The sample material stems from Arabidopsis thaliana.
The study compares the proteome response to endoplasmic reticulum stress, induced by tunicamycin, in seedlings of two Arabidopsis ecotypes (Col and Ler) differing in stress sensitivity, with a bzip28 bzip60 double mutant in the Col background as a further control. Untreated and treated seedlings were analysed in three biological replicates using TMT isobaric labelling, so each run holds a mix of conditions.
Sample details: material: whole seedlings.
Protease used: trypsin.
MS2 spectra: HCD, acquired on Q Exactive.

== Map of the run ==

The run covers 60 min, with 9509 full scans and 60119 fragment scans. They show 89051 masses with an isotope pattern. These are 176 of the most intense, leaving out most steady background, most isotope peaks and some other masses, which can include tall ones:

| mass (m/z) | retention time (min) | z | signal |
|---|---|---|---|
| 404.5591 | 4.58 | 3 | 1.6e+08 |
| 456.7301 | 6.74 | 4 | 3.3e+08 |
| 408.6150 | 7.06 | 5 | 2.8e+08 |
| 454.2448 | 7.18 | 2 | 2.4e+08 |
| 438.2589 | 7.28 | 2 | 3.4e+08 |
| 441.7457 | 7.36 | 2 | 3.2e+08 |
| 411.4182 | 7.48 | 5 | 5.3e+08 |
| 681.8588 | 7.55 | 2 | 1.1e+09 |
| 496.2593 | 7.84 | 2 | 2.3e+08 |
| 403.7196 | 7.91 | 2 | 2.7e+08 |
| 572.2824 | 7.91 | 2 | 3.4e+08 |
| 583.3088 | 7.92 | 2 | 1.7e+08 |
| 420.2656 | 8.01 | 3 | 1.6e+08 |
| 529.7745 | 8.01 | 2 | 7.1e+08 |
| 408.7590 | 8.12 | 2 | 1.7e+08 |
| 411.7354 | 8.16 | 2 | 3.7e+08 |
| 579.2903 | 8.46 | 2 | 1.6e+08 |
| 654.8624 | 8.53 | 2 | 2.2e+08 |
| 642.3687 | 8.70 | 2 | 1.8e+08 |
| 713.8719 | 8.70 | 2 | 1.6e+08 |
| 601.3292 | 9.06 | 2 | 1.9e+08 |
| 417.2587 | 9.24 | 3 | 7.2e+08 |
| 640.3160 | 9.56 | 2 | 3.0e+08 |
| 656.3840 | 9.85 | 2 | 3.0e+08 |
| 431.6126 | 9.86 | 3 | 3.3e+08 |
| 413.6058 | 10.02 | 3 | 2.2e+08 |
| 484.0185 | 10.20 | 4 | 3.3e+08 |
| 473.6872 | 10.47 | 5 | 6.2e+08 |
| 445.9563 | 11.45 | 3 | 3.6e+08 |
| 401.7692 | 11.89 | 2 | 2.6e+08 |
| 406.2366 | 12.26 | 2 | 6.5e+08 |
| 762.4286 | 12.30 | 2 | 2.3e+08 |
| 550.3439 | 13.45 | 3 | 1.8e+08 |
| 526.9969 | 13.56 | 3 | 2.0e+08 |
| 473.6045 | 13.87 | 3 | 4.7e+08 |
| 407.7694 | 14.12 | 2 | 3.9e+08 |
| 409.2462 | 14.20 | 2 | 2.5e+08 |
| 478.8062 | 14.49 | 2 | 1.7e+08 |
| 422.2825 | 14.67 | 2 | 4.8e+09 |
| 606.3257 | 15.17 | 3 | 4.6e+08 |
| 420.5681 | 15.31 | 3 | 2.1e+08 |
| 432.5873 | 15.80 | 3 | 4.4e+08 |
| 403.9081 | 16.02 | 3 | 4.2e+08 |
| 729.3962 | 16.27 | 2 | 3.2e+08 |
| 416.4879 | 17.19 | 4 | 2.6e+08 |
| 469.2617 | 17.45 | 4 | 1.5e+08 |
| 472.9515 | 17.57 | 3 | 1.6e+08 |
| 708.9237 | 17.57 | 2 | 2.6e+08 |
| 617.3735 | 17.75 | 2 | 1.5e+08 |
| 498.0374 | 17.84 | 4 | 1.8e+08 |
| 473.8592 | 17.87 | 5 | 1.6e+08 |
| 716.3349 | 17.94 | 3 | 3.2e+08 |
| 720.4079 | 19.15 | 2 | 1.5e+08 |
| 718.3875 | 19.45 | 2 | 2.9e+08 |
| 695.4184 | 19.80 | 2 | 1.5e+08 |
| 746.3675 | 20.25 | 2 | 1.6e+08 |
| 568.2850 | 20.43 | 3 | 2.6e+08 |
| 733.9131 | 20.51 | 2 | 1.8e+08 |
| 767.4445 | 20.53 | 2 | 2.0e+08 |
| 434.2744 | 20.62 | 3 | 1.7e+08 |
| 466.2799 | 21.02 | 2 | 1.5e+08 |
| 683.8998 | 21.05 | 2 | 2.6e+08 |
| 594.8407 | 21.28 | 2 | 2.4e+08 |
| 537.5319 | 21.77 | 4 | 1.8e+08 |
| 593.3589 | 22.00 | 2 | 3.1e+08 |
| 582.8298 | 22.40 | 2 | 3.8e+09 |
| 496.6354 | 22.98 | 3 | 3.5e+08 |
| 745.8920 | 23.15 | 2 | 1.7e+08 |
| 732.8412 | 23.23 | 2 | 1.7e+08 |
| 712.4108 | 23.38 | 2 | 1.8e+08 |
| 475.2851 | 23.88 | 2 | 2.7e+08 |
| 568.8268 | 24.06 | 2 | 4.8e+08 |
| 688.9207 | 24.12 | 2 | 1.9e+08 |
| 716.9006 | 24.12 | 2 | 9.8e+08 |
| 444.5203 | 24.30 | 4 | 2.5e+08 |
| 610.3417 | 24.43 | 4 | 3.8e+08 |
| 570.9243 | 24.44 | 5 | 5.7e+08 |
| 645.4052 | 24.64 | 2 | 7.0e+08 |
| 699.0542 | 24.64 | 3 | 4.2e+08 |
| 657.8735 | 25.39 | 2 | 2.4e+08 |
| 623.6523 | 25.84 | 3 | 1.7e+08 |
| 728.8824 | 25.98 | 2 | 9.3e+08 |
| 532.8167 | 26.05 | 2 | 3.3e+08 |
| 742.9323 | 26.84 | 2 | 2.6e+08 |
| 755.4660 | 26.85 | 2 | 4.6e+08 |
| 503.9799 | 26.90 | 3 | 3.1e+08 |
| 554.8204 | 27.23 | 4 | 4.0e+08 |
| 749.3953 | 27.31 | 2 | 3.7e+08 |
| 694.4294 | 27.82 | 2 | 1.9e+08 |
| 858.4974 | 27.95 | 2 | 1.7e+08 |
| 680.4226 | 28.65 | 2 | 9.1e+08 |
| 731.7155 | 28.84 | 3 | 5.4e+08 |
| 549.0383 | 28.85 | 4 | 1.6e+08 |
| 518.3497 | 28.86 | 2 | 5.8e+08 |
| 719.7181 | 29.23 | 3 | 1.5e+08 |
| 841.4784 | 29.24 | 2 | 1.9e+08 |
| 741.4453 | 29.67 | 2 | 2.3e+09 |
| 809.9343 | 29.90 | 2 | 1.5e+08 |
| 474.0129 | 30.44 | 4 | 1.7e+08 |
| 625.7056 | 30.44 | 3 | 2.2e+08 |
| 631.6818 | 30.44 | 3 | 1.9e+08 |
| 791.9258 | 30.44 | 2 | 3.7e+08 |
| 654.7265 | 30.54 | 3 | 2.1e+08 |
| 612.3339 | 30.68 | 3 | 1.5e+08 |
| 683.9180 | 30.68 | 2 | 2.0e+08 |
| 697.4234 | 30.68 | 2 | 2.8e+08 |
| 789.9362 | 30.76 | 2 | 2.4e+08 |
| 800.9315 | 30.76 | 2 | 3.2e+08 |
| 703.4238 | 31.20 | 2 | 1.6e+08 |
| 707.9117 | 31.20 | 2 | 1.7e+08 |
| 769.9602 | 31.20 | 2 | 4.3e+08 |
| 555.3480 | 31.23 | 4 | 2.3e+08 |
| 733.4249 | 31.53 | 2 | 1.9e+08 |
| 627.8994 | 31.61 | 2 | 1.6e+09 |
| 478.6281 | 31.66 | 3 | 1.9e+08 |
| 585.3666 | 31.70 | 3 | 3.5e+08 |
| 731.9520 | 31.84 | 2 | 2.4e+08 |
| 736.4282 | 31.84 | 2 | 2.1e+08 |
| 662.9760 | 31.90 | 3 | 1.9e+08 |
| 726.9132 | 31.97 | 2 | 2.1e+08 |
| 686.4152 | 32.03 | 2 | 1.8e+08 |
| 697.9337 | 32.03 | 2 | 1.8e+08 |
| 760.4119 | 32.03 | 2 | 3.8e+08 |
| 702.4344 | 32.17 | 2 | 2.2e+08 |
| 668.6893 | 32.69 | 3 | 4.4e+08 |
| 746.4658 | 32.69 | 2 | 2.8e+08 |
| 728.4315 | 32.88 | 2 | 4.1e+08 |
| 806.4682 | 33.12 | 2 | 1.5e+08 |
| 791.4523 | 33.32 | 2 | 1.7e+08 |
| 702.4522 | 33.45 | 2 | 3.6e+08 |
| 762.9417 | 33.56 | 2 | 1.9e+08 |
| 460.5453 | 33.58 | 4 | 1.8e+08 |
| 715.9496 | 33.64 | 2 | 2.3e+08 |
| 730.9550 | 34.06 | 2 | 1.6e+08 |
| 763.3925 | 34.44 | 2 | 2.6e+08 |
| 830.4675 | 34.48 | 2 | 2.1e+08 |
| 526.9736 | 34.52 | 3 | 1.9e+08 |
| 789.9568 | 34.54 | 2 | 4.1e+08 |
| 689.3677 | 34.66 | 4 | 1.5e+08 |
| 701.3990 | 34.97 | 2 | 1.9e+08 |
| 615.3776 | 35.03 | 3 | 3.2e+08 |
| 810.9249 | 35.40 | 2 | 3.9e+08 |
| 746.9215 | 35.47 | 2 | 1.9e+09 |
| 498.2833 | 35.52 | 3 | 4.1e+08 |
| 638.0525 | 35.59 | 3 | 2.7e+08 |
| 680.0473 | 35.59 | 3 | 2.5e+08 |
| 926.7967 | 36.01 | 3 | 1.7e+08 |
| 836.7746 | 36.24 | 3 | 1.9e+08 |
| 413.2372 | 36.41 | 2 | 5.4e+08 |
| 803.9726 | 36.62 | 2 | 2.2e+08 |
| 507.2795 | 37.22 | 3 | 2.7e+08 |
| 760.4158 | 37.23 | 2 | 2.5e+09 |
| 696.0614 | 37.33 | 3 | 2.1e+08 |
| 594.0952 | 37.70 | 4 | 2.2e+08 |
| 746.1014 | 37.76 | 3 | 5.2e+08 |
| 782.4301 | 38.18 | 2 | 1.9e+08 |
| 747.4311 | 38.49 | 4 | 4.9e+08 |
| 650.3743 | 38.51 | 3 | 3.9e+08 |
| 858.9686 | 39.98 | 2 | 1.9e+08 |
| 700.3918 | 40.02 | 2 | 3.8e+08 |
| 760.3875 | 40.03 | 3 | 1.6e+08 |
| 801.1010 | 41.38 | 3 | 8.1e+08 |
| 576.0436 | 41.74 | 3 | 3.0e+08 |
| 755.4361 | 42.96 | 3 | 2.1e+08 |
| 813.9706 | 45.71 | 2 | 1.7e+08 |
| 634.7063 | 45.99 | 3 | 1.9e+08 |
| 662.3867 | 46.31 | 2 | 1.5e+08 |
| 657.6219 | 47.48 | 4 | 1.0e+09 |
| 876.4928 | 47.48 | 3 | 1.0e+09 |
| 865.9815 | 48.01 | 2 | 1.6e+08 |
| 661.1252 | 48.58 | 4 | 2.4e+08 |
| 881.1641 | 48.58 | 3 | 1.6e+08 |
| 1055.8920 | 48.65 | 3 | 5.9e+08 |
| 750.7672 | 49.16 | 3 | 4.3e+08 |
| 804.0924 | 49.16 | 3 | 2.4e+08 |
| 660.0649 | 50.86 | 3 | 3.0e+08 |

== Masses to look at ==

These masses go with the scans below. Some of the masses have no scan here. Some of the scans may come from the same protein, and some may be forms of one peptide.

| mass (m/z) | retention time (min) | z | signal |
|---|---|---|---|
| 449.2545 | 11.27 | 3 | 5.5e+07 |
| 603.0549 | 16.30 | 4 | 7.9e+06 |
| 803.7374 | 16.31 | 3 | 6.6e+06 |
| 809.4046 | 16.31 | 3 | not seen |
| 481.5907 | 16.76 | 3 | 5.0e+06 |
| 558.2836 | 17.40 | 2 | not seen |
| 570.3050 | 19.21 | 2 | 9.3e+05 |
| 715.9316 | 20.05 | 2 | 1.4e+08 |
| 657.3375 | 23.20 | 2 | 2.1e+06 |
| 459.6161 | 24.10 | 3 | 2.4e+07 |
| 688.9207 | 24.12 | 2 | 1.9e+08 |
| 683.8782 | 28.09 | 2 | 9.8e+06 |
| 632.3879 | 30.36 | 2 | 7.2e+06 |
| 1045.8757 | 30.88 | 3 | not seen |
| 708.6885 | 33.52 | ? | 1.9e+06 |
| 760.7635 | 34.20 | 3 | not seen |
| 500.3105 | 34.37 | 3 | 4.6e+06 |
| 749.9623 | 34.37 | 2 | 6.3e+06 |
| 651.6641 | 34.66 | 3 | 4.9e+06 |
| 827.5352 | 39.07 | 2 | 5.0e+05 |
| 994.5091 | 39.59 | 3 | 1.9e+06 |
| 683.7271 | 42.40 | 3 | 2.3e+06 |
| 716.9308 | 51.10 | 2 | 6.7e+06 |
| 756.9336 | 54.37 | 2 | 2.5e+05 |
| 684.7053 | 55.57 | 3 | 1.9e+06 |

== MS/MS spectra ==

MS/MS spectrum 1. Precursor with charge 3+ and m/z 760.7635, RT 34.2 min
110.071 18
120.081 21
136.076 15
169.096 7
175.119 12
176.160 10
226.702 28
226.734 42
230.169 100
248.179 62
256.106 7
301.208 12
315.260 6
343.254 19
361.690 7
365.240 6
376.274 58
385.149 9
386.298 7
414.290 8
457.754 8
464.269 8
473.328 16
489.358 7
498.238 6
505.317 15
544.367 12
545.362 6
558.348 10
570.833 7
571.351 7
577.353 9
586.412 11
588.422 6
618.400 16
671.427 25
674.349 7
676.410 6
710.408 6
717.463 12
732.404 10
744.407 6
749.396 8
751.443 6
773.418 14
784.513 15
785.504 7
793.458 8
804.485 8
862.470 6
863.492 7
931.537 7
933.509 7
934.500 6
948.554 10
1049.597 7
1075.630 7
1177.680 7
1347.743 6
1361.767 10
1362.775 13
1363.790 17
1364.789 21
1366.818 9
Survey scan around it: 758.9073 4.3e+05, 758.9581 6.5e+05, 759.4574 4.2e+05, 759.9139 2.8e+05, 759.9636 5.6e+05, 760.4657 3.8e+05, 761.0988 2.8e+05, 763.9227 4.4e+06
Labelled peaks: {"376.27": "y1 +K[+229.1629]", "505.32": "y2 +E", "618.40": "y3 +I", "717.46": "y4 +V", "804.49": "y5 +S", "948.55": "y7 +GS", "558.35": "b3 +[+229.1629]-NTL", "671.43": "b4 +L", "784.51": "b5 +I", "931.54": "b6 +M[+15.9949]", "230.17": "cleaved tag", "785.50": "b5 isotope"}
Best candidate: [+229.1629]-NTLLIM[+15.9949]TSNVGSSVIEK[+229.1629]
Conf.: 99%

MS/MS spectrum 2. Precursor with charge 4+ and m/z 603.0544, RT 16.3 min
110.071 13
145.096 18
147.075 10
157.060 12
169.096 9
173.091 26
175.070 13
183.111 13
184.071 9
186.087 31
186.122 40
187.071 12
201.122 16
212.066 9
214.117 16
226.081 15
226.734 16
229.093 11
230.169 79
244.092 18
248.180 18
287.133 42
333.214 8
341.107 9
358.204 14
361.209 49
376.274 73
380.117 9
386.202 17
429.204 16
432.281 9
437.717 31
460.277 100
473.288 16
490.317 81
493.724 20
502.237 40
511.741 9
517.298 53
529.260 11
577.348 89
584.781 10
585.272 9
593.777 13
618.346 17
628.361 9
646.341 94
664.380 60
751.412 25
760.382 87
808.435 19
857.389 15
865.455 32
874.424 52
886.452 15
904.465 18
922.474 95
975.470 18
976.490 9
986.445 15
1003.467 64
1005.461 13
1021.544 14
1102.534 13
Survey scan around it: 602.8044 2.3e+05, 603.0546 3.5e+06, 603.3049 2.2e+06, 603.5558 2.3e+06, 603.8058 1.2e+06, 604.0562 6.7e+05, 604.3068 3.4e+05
Labelled peaks: {"376.27": "y1 +K[+229.1629]", "490.32": "y2 +N", "577.35": "y3 +S", "664.38": "y4 +S", "751.41": "y5 +S", "808.44": "y6 +G", "865.46": "y7 +G", "922.47": "y8 +G", "1021.54": "y9 +V", "975.47": "y18²⁺", "361.21": "b1 +[+229.1629]-M", "460.28": "b2 +V", "517.30": "b3 +G", "646.34": "b4 +E", "760.38": "b5 +N", "874.42": "b6 +N", "1003.47": "b7 +E", "1102.53": "b8 +V", "473.29": "y2-NH3", "904.47": "y8-H2O", "986.45": "b7-NH3", "333.21": "a1", "432.28": "a2", "618.35": "a4", "145.10": "internal TA-CO", "147.08": "internal SS-CO", "157.06": "internal SS-H2O", "173.09": "internal TA", "175.07": "internal SS", "183.11": "internal VT-H2O", "186.09": "internal AN", "186.12": "internal NV-CO", "187.07": "internal GE", "201.12": "internal VT", "214.12": "internal NV", "226.08": "internal EN-H2O", "229.09": "internal NN", "244.09": "internal EN", "287.13": "internal TAN", "386.20": "internal VTAN", "230.17": "cleaved tag"}
Best candidate: [+229.1629]-MVGENNEVTANVGGGSSSNK[+229.1629]
Conf.: 99%

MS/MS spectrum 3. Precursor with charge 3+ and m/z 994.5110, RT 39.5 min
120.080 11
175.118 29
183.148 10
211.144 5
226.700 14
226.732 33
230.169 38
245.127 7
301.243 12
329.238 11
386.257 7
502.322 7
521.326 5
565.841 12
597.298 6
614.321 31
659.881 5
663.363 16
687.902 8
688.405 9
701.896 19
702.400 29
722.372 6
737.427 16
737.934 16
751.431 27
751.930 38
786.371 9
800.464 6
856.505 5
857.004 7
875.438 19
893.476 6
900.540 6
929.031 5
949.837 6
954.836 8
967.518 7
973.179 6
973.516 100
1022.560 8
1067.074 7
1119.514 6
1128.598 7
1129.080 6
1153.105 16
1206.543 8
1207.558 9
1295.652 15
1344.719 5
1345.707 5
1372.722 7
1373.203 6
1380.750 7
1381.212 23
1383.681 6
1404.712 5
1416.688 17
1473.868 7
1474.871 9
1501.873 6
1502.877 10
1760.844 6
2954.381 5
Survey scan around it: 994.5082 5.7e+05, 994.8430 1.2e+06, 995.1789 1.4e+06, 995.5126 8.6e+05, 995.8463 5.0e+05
Labelled peaks: no assignments
Best candidate: unknown

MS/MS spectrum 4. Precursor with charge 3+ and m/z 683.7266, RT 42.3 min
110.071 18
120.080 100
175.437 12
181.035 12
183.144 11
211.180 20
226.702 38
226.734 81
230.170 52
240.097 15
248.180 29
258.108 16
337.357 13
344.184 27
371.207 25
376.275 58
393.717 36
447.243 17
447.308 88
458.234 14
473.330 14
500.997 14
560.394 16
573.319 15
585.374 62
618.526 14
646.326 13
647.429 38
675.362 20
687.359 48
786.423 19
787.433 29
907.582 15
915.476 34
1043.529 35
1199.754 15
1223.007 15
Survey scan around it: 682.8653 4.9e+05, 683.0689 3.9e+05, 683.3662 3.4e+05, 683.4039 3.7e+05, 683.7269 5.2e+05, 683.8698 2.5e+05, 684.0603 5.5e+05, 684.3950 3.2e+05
Labelled peaks: {"376.28": "y1 +K[+229.1629]", "447.31": "y2 +A", "560.39": "y3 +I", "647.43": "y4 +S", "907.58": "y6 +FL", "573.32": "b3 +[+229.1629]-TNQ", "687.36": "b4 +N", "786.42": "b5 +V", "915.48": "b6 +E", "1043.53": "b7 +Q", "240.10": "internal EQ-H2O", "258.11": "internal EQ", "120.08": "immonium F", "230.17": "cleaved tag"}
Best candidate: [+229.1629]-TNQNVEQVFLSIAK[+229.1629]
Conf.: 99%

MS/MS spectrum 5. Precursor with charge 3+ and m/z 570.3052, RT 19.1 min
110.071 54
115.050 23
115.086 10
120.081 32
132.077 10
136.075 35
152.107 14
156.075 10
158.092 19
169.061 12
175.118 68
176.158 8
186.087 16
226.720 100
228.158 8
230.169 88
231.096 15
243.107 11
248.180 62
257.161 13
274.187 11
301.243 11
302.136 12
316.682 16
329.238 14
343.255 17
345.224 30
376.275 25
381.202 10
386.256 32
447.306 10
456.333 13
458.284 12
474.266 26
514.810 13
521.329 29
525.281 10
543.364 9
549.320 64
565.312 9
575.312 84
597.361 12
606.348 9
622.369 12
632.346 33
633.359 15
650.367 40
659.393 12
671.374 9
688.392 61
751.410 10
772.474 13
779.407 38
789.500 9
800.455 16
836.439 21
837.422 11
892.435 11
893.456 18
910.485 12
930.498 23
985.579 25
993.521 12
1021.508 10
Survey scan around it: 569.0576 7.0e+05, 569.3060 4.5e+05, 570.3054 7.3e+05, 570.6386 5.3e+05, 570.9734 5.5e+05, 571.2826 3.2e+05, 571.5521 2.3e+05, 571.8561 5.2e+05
Labelled peaks: {"175.12": "y1 +R", "274.19": "y2 +V", "345.22": "y3 +A", "474.27": "y4 +E", "575.31": "y5 +T", "688.39": "y6 +L", "930.50": "y9 +GGQ", "329.24": "b1 +[+229.1629]-V", "386.26": "b2 +G", "549.32": "b3 +Y", "650.37": "b4 +T", "779.41": "b5 +E", "836.44": "b6 +G", "893.46": "b7 +G", "1021.51": "b8 +Q", "158.09": "y1-NH3", "257.16": "y2-NH3", "671.37": "y6-NH3", "632.35": "b4-H2O", "301.24": "a1", "521.33": "a3", "622.37": "a4", "751.41": "a5", "993.52": "a8", "115.05": "internal GG", "186.09": "internal GQ", "231.10": "internal TE", "243.11": "internal GGQ", "302.14": "internal TEA", "136.08": "immonium Y", "230.17": "cleaved tag", "633.36": "b4-H2O isotope"}
Best candidate: [+229.1629]-VGYTEGGQLTEAVR
Conf.: 99%

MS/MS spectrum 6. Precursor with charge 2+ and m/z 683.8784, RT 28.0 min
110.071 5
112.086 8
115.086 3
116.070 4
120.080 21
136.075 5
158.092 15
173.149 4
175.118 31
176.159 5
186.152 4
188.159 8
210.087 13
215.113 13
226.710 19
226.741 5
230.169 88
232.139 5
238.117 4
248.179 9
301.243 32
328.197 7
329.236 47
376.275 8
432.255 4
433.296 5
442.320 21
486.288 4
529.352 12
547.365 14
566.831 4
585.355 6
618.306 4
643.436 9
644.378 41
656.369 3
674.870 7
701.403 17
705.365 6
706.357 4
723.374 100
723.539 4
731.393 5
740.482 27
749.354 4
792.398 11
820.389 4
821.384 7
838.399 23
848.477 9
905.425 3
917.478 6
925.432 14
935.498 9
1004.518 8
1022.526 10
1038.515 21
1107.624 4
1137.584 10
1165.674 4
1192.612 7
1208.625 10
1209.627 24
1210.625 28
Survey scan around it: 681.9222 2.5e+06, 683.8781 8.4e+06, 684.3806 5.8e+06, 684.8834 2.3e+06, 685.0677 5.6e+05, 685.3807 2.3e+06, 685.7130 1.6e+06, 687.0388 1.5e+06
Labelled peaks: {"175.12": "y1 +R", "232.14": "y2 +G", "432.26": "y4 +SL", "723.37": "y7 +GFS", "838.40": "y8 +N[+0.9840]", "925.43": "y9 +S", "1038.52": "y10 +L", "329.24": "b1 +[+229.1629]-V", "442.32": "b2 +L", "529.35": "b3 +S", "644.38": "b4 +N[+0.9840]", "701.40": "b5 +G", "935.50": "b7 +FS", "1022.53": "b8 +S", "158.09": "y1-NH3", "215.11": "y2-NH3", "328.20": "y3-NH3", "705.37": "y7-H2O", "820.39": "y8-H2O", "1004.52": "b8-H2O", "301.24": "a1", "674.87": "parent-H2O²⁺", "112.09": "immonium R-NH3", "120.08": "immonium F", "230.17": "cleaved tag", "706.36": "y7-H2O isotope"}
Best candidate: [+229.1629]-VLSN[+0.9840]GFSSLGR
Conf.: 99%

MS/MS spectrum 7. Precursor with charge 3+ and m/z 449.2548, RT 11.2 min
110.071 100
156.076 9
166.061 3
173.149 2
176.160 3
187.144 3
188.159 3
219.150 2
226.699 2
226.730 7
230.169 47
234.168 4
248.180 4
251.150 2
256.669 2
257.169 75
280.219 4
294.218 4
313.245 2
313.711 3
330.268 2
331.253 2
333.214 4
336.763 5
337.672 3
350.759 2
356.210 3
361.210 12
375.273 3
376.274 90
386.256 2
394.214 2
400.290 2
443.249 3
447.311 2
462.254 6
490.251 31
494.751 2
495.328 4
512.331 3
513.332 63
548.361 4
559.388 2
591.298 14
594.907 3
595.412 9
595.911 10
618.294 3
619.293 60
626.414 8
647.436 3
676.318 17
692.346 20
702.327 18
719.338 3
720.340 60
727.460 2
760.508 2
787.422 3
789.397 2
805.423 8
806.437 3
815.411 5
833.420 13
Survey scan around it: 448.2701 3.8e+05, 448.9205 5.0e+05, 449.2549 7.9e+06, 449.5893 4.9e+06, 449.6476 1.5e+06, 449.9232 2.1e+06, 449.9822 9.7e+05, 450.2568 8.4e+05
Labelled peaks: {"376.27": "y1 +K[+229.1629]", "513.33": "y2 +H", "257.17": "y2²⁺", "626.41": "y3 +L", "313.71": "y3²⁺", "727.46": "y4 +T", "361.21": "b1 +[+229.1629]-M", "490.25": "b2 +E", "619.29": "b3 +E", "720.34": "b4 +T", "833.42": "b5 +L", "495.33": "y2-H2O", "702.33": "b4-H2O", "815.41": "b5-H2O", "333.21": "a1", "462.25": "a2", "591.30": "a3", "692.35": "a4", "805.42": "a5", "443.25": "parent-H2O³⁺", "251.15": "internal LH", "110.07": "immonium H", "230.17": "cleaved tag", "806.44": "a5 isotope"}
Best candidate: [+229.1629]-MEETLHK[+229.1629]
Conf.: 99%

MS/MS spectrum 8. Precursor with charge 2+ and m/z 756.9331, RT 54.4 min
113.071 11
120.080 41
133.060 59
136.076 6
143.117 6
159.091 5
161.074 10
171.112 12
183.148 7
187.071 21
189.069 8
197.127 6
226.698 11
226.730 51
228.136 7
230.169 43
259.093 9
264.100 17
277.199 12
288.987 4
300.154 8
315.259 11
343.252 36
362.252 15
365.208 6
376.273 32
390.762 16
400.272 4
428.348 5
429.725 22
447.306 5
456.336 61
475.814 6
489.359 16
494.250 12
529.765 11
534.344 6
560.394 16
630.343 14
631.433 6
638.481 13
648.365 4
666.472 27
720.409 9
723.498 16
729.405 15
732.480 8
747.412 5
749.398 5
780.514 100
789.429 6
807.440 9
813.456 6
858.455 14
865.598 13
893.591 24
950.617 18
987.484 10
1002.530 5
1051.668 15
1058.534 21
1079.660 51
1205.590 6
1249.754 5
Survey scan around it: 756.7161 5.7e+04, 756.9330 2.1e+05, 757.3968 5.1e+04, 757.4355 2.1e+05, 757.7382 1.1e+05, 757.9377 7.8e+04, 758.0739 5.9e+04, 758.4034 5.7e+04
Labelled peaks: {"133.06": "y1 +N", "264.10": "y2 +M", "343.25": "b1 +[+229.1629]-I", "456.34": "b2 +L", "666.47": "b4 +PI", "723.50": "b5 +G", "780.51": "b6 +G", "893.59": "b7 +L", "950.62": "b8 +G", "1079.66": "b9 +E", "1249.75": "b11 +IG", "315.26": "a1", "638.48": "a4", "865.60": "a7", "1051.67": "a9", "143.12": "internal IG-CO", "161.07": "internal GM-CO", "171.11": "internal IG", "187.07": "internal GE", "189.07": "internal GM", "228.14": "internal IGG", "300.15": "internal LGE", "230.17": "cleaved tag"}
Best candidate: [+229.1629]-ILPIGGLGEIGMN
Conf.: 99%

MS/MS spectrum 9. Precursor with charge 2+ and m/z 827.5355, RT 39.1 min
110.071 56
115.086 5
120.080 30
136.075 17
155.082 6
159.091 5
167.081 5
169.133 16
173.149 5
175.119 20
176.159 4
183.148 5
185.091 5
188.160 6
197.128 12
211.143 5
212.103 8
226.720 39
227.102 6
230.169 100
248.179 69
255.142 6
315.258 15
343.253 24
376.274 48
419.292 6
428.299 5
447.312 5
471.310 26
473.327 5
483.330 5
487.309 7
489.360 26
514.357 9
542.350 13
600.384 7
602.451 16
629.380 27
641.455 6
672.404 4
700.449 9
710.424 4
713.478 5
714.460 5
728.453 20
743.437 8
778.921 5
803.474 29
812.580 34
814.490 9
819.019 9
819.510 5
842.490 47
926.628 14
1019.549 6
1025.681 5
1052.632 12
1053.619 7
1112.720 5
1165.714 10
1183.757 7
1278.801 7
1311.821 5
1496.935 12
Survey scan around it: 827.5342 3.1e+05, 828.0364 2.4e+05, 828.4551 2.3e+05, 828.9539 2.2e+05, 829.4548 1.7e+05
Labelled peaks: {"376.27": "y1 +K[+229.1629]", "489.36": "y2 +L", "602.45": "y3 +L", "812.58": "y5 +PL", "926.63": "y6 +N", "1025.68": "y7 +V", "1112.72": "y8 +S", "1183.76": "y9 +A", "1311.82": "y10 +Q", "343.25": "b1 +[+229.1629]-L", "471.31": "b2 +Q", "542.35": "b3 +A", "629.38": "b4 +S", "728.45": "b5 +V", "842.49": "b6 +N", "1052.63": "b8 +PL", "1165.71": "b9 +L", "1278.80": "b10 +L", "315.26": "a1", "514.36": "a3", "700.45": "a5", "814.49": "a6", "819.02": "parent-NH3²⁺", "230.17": "cleaved tag", "819.51": "parent-NH3²⁺ isotope", "1053.62": "b8 isotope"}
Best candidate: [+229.1629]-LQASVNPLLLK[+229.1629]
Conf.: 99%

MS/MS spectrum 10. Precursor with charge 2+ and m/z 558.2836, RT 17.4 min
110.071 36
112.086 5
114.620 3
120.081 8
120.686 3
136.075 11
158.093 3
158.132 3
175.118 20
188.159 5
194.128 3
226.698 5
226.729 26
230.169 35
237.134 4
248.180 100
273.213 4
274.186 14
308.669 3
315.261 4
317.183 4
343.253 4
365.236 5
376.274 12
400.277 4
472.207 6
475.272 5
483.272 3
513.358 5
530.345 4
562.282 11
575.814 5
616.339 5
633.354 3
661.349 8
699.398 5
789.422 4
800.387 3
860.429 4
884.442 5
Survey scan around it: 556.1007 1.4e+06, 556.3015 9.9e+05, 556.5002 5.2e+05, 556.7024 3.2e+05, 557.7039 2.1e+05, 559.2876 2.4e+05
Labelled peaks: no assignments
Best candidate: no reliable match

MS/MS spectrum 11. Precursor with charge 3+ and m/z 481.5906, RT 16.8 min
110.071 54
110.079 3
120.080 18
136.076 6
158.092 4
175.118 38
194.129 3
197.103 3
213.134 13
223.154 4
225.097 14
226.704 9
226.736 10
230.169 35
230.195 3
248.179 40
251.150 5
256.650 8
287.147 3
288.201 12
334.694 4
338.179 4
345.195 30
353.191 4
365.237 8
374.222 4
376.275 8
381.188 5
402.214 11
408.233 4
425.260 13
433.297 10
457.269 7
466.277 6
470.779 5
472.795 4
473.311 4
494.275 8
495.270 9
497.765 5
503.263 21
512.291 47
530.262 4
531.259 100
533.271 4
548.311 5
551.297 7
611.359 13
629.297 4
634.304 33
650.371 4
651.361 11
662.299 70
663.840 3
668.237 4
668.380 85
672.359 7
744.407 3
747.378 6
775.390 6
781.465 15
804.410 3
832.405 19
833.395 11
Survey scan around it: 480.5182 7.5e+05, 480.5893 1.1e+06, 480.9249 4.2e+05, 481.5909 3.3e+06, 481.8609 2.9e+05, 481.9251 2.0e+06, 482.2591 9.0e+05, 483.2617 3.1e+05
Labelled peaks: {"175.12": "y1 +R", "288.20": "y2 +L", "425.26": "y3 +H", "213.13": "y3²⁺", "512.29": "y4 +S", "256.65": "y4²⁺", "611.36": "y5 +V", "668.38": "y6 +G", "334.69": "y6²⁺", "781.47": "y7 +L", "345.20": "b1 +[+229.1629]-N[+0.9840]", "402.21": "b2 +G", "531.26": "b3 +E", "662.30": "b4 +M", "832.41": "b6 +LG", "158.09": "y1-NH3", "408.23": "y3-NH3", "494.28": "y4-H2O", "495.27": "y4-NH3", "650.37": "y6-H2O", "374.22": "a2", "503.26": "a3", "634.30": "a4", "804.41": "a6", "197.10": "internal SH-CO", "223.15": "internal HL-CO", "225.10": "internal SH", "251.15": "internal HL", "338.18": "internal SHL", "381.19": "internal GVSH", "110.07": "immonium H", "230.17": "cleaved tag", "833.40": "b6 isotope"}
Best candidate: [+229.1629]-N[+0.9840]GEMLGVSHLR
Conf.: 99%

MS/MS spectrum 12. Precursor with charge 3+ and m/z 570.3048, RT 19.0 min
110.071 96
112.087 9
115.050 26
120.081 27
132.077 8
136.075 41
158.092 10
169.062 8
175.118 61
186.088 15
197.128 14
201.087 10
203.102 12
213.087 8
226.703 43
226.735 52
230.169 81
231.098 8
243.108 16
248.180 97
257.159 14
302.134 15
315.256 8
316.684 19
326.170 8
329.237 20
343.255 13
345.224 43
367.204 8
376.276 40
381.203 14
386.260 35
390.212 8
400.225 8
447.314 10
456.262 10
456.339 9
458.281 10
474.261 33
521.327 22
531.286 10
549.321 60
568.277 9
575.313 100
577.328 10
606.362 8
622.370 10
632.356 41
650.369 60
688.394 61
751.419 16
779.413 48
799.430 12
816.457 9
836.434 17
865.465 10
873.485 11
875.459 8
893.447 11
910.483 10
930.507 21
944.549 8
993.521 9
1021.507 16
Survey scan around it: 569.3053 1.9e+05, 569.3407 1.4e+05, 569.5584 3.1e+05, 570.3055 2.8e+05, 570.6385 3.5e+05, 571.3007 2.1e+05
The same precursor as scan 5 and at about the same time. Recurring here: that scan's b7, b8, y1, y3, y4, y5, y6 and y9.
Labelled peaks: {"175.12": "y1 +R", "345.22": "y3 +AV", "474.26": "y4 +E", "575.31": "y5 +T", "688.39": "y6 +L", "816.46": "y7 +Q", "873.49": "y8 +G", "930.51": "y9 +G", "329.24": "b1 +[+229.1629]-V", "386.26": "b2 +G", "549.32": "b3 +Y", "650.37": "b4 +T", "779.41": "b5 +E", "836.43": "b6 +G", "893.45": "b7 +G", "1021.51": "b8 +Q", "158.09": "y1-NH3", "257.16": "y2-NH3", "456.26": "y4-H2O", "799.43": "y7-NH3", "400.23": "y7-NH3²⁺", "632.36": "b4-H2O", "521.33": "a3", "622.37": "a4", "751.42": "a5", "865.47": "a7", "993.52": "a8", "115.05": "internal GG", "186.09": "internal GQ", "201.09": "internal EA", "203.10": "internal TE-CO", "213.09": "internal TE-H2O", "231.10": "internal TE", "243.11": "internal GGQ", "302.13": "internal TEA", "112.09": "immonium R-NH3", "136.08": "immonium Y", "230.17": "cleaved tag"}
Best candidate: [+229.1629]-VGYTEGGQLTEAVR
Conf.: 99%

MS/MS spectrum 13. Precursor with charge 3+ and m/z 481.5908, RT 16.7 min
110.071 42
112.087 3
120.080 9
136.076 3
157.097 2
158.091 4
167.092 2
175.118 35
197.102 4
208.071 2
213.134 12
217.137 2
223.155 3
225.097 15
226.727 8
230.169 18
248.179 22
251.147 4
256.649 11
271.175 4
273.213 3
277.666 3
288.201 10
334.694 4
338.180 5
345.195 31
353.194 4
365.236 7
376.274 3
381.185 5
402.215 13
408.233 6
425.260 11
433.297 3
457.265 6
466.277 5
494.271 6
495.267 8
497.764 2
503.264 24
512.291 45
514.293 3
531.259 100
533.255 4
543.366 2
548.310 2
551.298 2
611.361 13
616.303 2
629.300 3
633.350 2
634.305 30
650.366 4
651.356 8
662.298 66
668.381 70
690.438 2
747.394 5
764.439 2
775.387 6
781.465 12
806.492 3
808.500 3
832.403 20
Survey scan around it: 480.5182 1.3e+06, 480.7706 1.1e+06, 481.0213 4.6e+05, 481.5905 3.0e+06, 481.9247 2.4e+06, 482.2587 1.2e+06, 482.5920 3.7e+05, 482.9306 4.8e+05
The same precursor as scan 11 and at about the same time. The peaks in common include scan 11's y3, y3²⁺, y4, y4²⁺, y5, y6, y6²⁺ and y7.
Labelled peaks: {"175.12": "y1 +R", "288.20": "y2 +L", "425.26": "y3 +H", "213.13": "y3²⁺", "512.29": "y4 +S", "256.65": "y4²⁺", "611.36": "y5 +V", "668.38": "y6 +G", "334.69": "y6²⁺", "781.47": "y7 +L", "345.20": "b1 +[+229.1629]-N[+0.9840]", "402.22": "b2 +G", "531.26": "b3 +E", "662.30": "b4 +M", "775.39": "b5 +L", "832.40": "b6 +G", "158.09": "y1-NH3", "271.18": "y2-NH3", "408.23": "y3-NH3", "495.27": "y4-NH3", "650.37": "y6-H2O", "651.36": "y6-NH3", "764.44": "y7-NH3", "503.26": "a3", "634.31": "a4", "747.39": "a5", "157.10": "internal GV", "197.10": "internal SH-CO", "223.16": "internal HL-CO", "225.10": "internal SH", "251.15": "internal HL", "338.18": "internal SHL", "381.19": "internal GVSH", "110.07": "immonium H", "112.09": "immonium R-NH3", "230.17": "cleaved tag"}
Best candidate: [+229.1629]-N[+0.9840]GEMLGVSHLR
Conf.: 99%

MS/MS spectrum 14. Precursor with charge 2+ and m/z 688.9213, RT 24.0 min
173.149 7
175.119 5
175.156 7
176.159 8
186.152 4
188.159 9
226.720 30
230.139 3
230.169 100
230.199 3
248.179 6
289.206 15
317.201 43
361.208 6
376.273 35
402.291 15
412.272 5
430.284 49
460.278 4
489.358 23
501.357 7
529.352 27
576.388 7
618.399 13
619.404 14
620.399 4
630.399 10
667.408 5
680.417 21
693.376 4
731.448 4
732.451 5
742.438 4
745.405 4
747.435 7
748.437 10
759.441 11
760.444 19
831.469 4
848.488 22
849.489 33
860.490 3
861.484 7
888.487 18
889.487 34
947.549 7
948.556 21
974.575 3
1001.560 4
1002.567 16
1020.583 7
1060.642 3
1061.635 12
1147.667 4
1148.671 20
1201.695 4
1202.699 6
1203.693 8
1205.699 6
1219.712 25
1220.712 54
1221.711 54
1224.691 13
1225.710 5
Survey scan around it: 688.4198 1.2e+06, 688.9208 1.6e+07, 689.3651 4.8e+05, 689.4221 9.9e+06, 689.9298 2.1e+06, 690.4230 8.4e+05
Labelled peaks: {"376.27": "y1 +K[+229.1629]", "489.36": "y2 +L", "618.40": "y3 +E", "747.44": "y4 +E", "848.49": "y5 +T", "947.55": "y6 +V", "1060.64": "y7 +L", "317.20": "b1 +[+229.1629]-S", "430.28": "b2 +L", "529.35": "b3 +V", "630.40": "b4 +T", "759.44": "b5 +E", "888.49": "b6 +E", "1001.56": "b7 +L", "831.47": "y5-NH3", "412.27": "b2-H2O", "289.21": "a1", "402.29": "a2", "501.36": "a3", "731.45": "a5", "860.49": "a6", "230.17": "cleaved tag"}
Best candidate: [+229.1629]-SLVTEELK[+229.1629]
Conf.: 99%

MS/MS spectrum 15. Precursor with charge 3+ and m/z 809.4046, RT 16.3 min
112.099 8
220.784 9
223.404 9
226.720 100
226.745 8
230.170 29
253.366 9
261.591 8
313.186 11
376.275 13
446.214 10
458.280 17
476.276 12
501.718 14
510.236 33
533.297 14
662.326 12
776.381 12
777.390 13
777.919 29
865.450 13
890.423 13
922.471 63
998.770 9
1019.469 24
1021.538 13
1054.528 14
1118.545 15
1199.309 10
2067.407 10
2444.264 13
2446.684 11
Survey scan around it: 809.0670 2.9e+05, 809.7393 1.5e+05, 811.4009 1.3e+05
Labelled peaks: {"376.28": "y1 +K[+229.1629]", "865.45": "y7", "922.47": "y8 +G", "1021.54": "y9 +V", "476.28": "b2 +[+229.1629]-M[+15.9949]V", "533.30": "b3 +G", "662.33": "b4 +E", "776.38": "b5 +N", "890.42": "b6 +N", "1019.47": "b7 +E", "1118.55": "b8 +V", "458.28": "b2-H2O", "1054.53": "b8-CH4SO", "230.17": "cleaved tag", "777.39": "b5 isotope"}
Best candidate: [+229.1629]-M[+15.9949]VGENNEVTANVGGGSSSNK[+229.1629] with an M+1 precursor
Conf.: 98%

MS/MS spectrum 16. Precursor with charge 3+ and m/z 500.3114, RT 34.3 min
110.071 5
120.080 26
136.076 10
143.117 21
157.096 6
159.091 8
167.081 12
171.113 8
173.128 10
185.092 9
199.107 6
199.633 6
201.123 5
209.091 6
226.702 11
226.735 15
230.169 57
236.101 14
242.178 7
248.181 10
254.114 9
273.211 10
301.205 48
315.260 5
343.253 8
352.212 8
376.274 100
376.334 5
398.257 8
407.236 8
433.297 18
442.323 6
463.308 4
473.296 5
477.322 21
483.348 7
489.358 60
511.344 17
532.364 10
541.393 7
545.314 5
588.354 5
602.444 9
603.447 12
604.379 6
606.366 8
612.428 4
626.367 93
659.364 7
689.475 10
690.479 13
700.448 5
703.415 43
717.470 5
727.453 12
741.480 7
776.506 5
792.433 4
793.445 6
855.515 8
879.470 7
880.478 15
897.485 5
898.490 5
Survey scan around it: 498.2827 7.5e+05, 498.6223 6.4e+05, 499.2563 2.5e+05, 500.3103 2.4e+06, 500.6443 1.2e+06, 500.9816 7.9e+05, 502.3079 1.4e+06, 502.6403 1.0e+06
Labelled peaks: {"376.27": "y1 +K[+229.1629]", "489.36": "y2 +I", "602.44": "y3 +L", "689.48": "y4 +S", "776.51": "y5 +S", "301.21": "b1 +[+229.1629]-A", "398.26": "b2 +P", "511.34": "b3 +I", "626.37": "b4 +D", "897.49": "b7 +PSS", "792.43": "b6-H2O", "879.47": "b7-H2O", "273.21": "a1", "483.35": "a3", "157.10": "internal PS-CO", "167.08": "internal PS-H2O", "173.13": "internal SL-CO", "185.09": "internal PS", "201.12": "internal SL", "230.17": "cleaved tag", "898.49": "b7 isotope"}
Best candidate: [+229.1629]-APIDPSSLIK[+229.1629]
Conf.: 99%

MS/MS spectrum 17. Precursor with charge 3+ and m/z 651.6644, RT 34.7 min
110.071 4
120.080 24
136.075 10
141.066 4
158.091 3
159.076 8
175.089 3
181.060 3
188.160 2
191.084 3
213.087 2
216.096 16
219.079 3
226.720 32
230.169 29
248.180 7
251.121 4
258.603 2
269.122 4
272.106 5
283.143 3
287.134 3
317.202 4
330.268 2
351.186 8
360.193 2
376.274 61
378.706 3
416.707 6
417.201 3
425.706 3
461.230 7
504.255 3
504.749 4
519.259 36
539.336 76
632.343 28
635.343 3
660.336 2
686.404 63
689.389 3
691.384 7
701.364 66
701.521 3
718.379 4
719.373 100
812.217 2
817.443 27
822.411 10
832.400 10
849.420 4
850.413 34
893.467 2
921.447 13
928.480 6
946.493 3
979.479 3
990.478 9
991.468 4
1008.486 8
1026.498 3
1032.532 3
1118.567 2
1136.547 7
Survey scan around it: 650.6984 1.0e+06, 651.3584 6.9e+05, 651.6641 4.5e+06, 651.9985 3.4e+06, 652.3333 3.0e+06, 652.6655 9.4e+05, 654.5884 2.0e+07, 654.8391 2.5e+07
Labelled peaks: {"376.27": "y1 +K[+229.1629]", "539.34": "y2 +Y", "686.40": "y3 +F", "817.44": "y4 +M", "1032.53": "y6 +SQ", "317.20": "b1 +[+229.1629]-S", "519.26": "b3 +SD", "632.34": "b4 +L", "719.37": "b5 +S", "850.41": "b6 +M", "921.45": "b7 +A", "1008.49": "b8 +S", "1136.55": "b9 +Q", "928.48": "y5-NH3", "701.36": "b5-H2O", "832.40": "b6-H2O", "990.48": "b8-H2O", "691.38": "a5", "822.41": "a6", "893.47": "a7", "141.07": "internal AS-H2O", "159.08": "internal AS", "191.08": "internal SM-CO", "216.10": "internal SQ", "219.08": "internal SM", "269.12": "internal ASQ-H2O", "287.13": "internal ASQ", "120.08": "immonium F", "136.08": "immonium Y", "230.17": "cleaved tag", "991.47": "b8-H2O isotope"}
Best candidate: [+229.1629]-SSDLSMASQMFYK[+229.1629]
Conf.: 99%

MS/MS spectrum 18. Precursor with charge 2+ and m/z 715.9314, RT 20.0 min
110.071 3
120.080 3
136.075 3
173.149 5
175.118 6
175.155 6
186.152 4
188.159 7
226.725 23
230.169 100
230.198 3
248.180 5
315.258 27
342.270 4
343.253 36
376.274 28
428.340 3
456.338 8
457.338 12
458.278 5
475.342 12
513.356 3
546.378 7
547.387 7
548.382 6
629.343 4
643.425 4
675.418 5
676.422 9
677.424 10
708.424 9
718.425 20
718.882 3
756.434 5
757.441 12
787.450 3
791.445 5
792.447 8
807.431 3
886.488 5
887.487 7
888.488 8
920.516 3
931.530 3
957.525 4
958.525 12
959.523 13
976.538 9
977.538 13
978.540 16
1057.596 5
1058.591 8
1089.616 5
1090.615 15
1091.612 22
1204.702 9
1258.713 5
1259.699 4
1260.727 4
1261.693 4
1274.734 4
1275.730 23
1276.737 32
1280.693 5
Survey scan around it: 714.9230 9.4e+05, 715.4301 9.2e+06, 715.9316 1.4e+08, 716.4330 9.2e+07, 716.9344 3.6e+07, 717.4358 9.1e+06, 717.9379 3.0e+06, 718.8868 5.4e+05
Labelled peaks: {"376.27": "y1 +K[+229.1629]", "475.34": "y2 +V", "546.38": "y3 +A", "675.42": "y4 +E", "343.25": "b1 +[+229.1629]-I", "456.34": "b2 +I", "513.36": "b3 +G", "756.43": "b5 +QD", "457.34": "y2-H2O", "957.53": "y7-H2O", "315.26": "a1", "428.34": "a2", "230.17": "cleaved tag"}
Best candidate: [+229.1629]-IIGQDEAVK[+229.1629]
Conf.: 99%

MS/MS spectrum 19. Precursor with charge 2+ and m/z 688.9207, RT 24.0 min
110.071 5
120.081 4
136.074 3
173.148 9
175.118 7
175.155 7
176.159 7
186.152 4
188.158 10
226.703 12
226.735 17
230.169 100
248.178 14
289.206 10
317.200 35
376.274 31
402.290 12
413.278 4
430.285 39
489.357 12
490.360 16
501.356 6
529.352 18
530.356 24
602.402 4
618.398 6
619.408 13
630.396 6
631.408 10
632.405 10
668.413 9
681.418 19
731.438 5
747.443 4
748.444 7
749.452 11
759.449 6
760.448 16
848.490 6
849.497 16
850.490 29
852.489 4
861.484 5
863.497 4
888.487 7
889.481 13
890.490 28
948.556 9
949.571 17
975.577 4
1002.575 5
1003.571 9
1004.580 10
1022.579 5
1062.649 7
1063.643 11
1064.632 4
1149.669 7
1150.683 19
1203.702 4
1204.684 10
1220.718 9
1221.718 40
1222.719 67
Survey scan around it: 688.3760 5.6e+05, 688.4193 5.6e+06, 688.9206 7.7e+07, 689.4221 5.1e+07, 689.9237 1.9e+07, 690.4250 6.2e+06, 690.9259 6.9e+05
The same precursor as scan 14 and at about the same time. Shared peaks include that scan's b4, b5, b6, y1, y2, y3, y4 and y5.
Labelled peaks: {"376.27": "y1 +K[+229.1629]", "489.36": "y2 +L", "618.40": "y3 +E", "747.44": "y4 +E", "848.49": "y5 +T", "317.20": "b1 +[+229.1629]-S", "430.29": "b2 +L", "529.35": "b3 +V", "630.40": "b4 +T", "759.45": "b5 +E", "888.49": "b6 +E", "289.21": "a1", "402.29": "a2", "501.36": "a3", "602.40": "a4", "731.44": "a5", "230.17": "cleaved tag"}
Best candidate: [+229.1629]-SLVTEELK[+229.1629]
Conf.: 99%

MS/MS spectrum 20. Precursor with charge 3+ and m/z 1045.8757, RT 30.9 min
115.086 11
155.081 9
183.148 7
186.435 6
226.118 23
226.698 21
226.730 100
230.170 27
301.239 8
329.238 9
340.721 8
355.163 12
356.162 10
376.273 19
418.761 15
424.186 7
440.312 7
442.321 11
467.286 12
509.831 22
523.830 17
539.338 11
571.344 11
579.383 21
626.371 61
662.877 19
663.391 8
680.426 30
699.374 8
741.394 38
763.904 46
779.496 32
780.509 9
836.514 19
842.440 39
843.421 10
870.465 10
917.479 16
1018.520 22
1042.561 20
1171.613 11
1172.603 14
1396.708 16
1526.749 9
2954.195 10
Labelled peaks: {"376.27": "y1 +K[+229.1629]", "539.34": "y2 +Y", "626.37": "y3 +S", "741.39": "y4 +N[+0.9840]", "842.44": "y5 +T", "1042.56": "y7 +SL", "1171.61": "y8 +E", "1396.71": "y10 +PQ", "329.24": "b1 +[+229.1629]-V", "442.32": "b2 +I", "579.38": "b3 +H", "680.43": "b4 +T", "340.72": "b4²⁺", "779.50": "b5 +V", "836.51": "b6 +G", "418.76": "b6²⁺", "467.29": "b7²⁺ +P", "523.83": "b8²⁺ +I", "662.88": "b10²⁺ +YD", "763.90": "b12²⁺ +SD", "870.47": "b14²⁺ +VN", "301.24": "a1", "155.08": "internal GP", "226.12": "internal PQ", "355.16": "internal PQE", "230.17": "cleaved tag", "780.51": "b5 isotope", "1172.60": "y8 isotope"}
Best candidate: [+229.1629]-VIHTVGPIYDSDVNPQESLTN[+0.9840]SYK[+229.1629]
Conf.: 99%

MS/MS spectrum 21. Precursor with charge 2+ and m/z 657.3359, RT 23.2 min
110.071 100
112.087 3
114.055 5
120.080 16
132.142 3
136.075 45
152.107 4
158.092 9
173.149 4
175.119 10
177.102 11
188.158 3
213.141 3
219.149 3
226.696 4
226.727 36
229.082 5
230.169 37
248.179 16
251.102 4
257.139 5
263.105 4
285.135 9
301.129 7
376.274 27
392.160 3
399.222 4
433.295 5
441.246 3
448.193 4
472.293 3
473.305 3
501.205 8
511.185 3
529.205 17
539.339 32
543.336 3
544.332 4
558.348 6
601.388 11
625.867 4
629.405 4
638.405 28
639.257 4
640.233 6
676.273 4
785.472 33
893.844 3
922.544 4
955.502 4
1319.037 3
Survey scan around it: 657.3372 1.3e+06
Labelled peaks: {"376.27": "y1 +K[+229.1629]", "539.34": "y2 +Y", "638.41": "y3 +V", "785.47": "y4 +F", "922.54": "y5 +H", "114.06": "b1 +[+42.0106]-A", "229.08": "b2 +D", "529.21": "b4 +YH", "676.27": "b5 +F", "511.19": "b4-H2O", "501.21": "a4", "257.14": "internal HF-CO", "285.14": "internal HF", "301.13": "internal YH", "448.19": "internal YHF", "110.07": "immonium H", "120.08": "immonium F", "136.08": "immonium Y", "230.17": "cleaved tag"}
Best candidate: [+42.0106]-ADYHFVYK[+229.1629]
Conf.: 99%

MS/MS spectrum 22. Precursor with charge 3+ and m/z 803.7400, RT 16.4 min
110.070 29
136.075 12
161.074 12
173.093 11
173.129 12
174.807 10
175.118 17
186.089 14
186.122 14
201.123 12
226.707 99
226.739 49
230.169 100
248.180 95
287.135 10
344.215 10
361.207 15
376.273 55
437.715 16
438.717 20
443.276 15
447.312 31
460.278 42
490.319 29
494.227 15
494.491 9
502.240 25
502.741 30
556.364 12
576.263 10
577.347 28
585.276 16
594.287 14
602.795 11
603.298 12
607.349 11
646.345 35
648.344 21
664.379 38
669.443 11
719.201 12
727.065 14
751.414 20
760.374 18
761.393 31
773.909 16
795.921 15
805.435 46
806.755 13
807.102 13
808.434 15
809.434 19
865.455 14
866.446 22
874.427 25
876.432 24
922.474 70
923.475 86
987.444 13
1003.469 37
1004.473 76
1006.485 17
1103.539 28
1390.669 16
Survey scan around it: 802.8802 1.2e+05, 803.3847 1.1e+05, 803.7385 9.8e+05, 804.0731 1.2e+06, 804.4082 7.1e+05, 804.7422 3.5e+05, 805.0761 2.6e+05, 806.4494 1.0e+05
The same neutral mass as scan 2, at another charge and at about the same time. The peaks in common include scan 2's y1, y2, y3, y4, y5, y6, y7 and y8.
Labelled peaks: {"376.27": "y1 +K[+229.1629]", "490.32": "y2 +N", "577.35": "y3 +S", "664.38": "y4 +S", "751.41": "y5 +S", "808.43": "y6 +G", "865.46": "y7 +G", "922.47": "y8 +G", "361.21": "b1 +[+229.1629]-M", "460.28": "b2 +V", "646.35": "b4 +GE", "760.37": "b5 +N", "874.43": "b6 +N", "1003.47": "b7 +E", "287.14": "internal TAN", "230.17": "cleaved tag"}
Best candidate: [+229.1629]-MVGENNEVTANVGGGSSSNK[+229.1629]
Conf.: 99%

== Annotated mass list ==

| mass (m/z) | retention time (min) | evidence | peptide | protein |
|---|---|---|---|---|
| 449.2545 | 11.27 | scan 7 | [+229.1629]-MEETLHK[+229.1629] | CLPC1 |
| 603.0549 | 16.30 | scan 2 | [+229.1629]-MVGENNEVTANVGGGSSSNK[+229.1629] | CLPC1 |
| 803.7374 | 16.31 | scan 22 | [+229.1629]-MVGENNEVTANVGGGSSSNK[+229.1629] | CLPC1 |
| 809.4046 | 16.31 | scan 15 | [+229.1629]-M[+15.9949]VGENNEVTANVGGGSSSNK[+229.1629] with an M+1 precursor | CLPC1 |
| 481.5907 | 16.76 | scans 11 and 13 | [+229.1629]-N[+0.9840]GEMLGVSHLR | RNJ |
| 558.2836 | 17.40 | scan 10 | not assigned | - |
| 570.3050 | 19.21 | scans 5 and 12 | [+229.1629]-VGYTEGGQLTEAVR | CLPC1 (or a close relative) |
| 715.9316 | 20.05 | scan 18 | [+229.1629]-IIGQDEAVK[+229.1629] | CLPC1 |
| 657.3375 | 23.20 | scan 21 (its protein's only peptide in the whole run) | [+42.0106]-ADYHFVYK[+229.1629] | Thioredoxin superfamily protein (Q9LYA5) (rests on one peptide) |
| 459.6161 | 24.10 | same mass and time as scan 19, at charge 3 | [+229.1629]-SLVTEELK[+229.1629] | CLPC1 (or a close relative) |
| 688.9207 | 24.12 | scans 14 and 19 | [+229.1629]-SLVTEELK[+229.1629] | CLPC1 (or a close relative) |
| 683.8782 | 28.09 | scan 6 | [+229.1629]-VLSN[+0.9840]GFSSLGR | RNJ |
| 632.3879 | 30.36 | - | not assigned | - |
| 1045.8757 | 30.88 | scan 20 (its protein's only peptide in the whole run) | [+229.1629]-VIHTVGPIYDSDVNPQESLTN[+0.9840]SYK[+229.1629] | Appr-1-p processing enzyme family protein (Q8H114) (rests on one peptide) |
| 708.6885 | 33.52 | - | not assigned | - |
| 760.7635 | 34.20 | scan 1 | [+229.1629]-NTLLIM[+15.9949]TSNVGSSVIEK[+229.1629] | CLPC1 (or a close relative) |
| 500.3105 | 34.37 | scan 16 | [+229.1629]-APIDPSSLIK[+229.1629] | RNJ |
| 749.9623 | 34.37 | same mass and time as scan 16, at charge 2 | [+229.1629]-APIDPSSLIK[+229.1629] | RNJ |
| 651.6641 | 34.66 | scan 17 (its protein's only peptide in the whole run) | [+229.1629]-SSDLSMASQMFYK[+229.1629] | YKT61 (rests on one peptide) |
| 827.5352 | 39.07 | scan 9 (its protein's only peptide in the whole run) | [+229.1629]-LQASVNPLLLK[+229.1629] | Late embryogenesis abundant protein LEA-2 subgroup domain-containing protein (Q8LE22) (rests on one peptide) |
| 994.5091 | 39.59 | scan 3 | not assigned | - |
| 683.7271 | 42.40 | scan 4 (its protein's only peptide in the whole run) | [+229.1629]-TNQNVEQVFLSIAK[+229.1629] | RABE1E (rests on one peptide) |
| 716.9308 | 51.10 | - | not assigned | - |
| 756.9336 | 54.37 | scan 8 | [+229.1629]-ILPIGGLGEIGMN | RNJ |
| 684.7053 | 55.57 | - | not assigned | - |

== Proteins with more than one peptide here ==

- Scans 1, 2, 5, 7, 12, 14, 15, 18, 19 and 22: 6 peptides of Chaperone protein ClpC1, chloroplastic (CLPC1, Q9FI56). These scans cover residues 234-253, 602-608, 610-618, 694-707, 751-767 and 790-797 of its 929 residues. 3 of the peptides could also come from a close relative.
- Scans 6, 8, 11, 13 and 16: 4 peptides of Ribonuclease J (RNJ, Q84W56). These scans cover residues 112-124, 376-385, 520-530 and 534-544 of its 911 residues.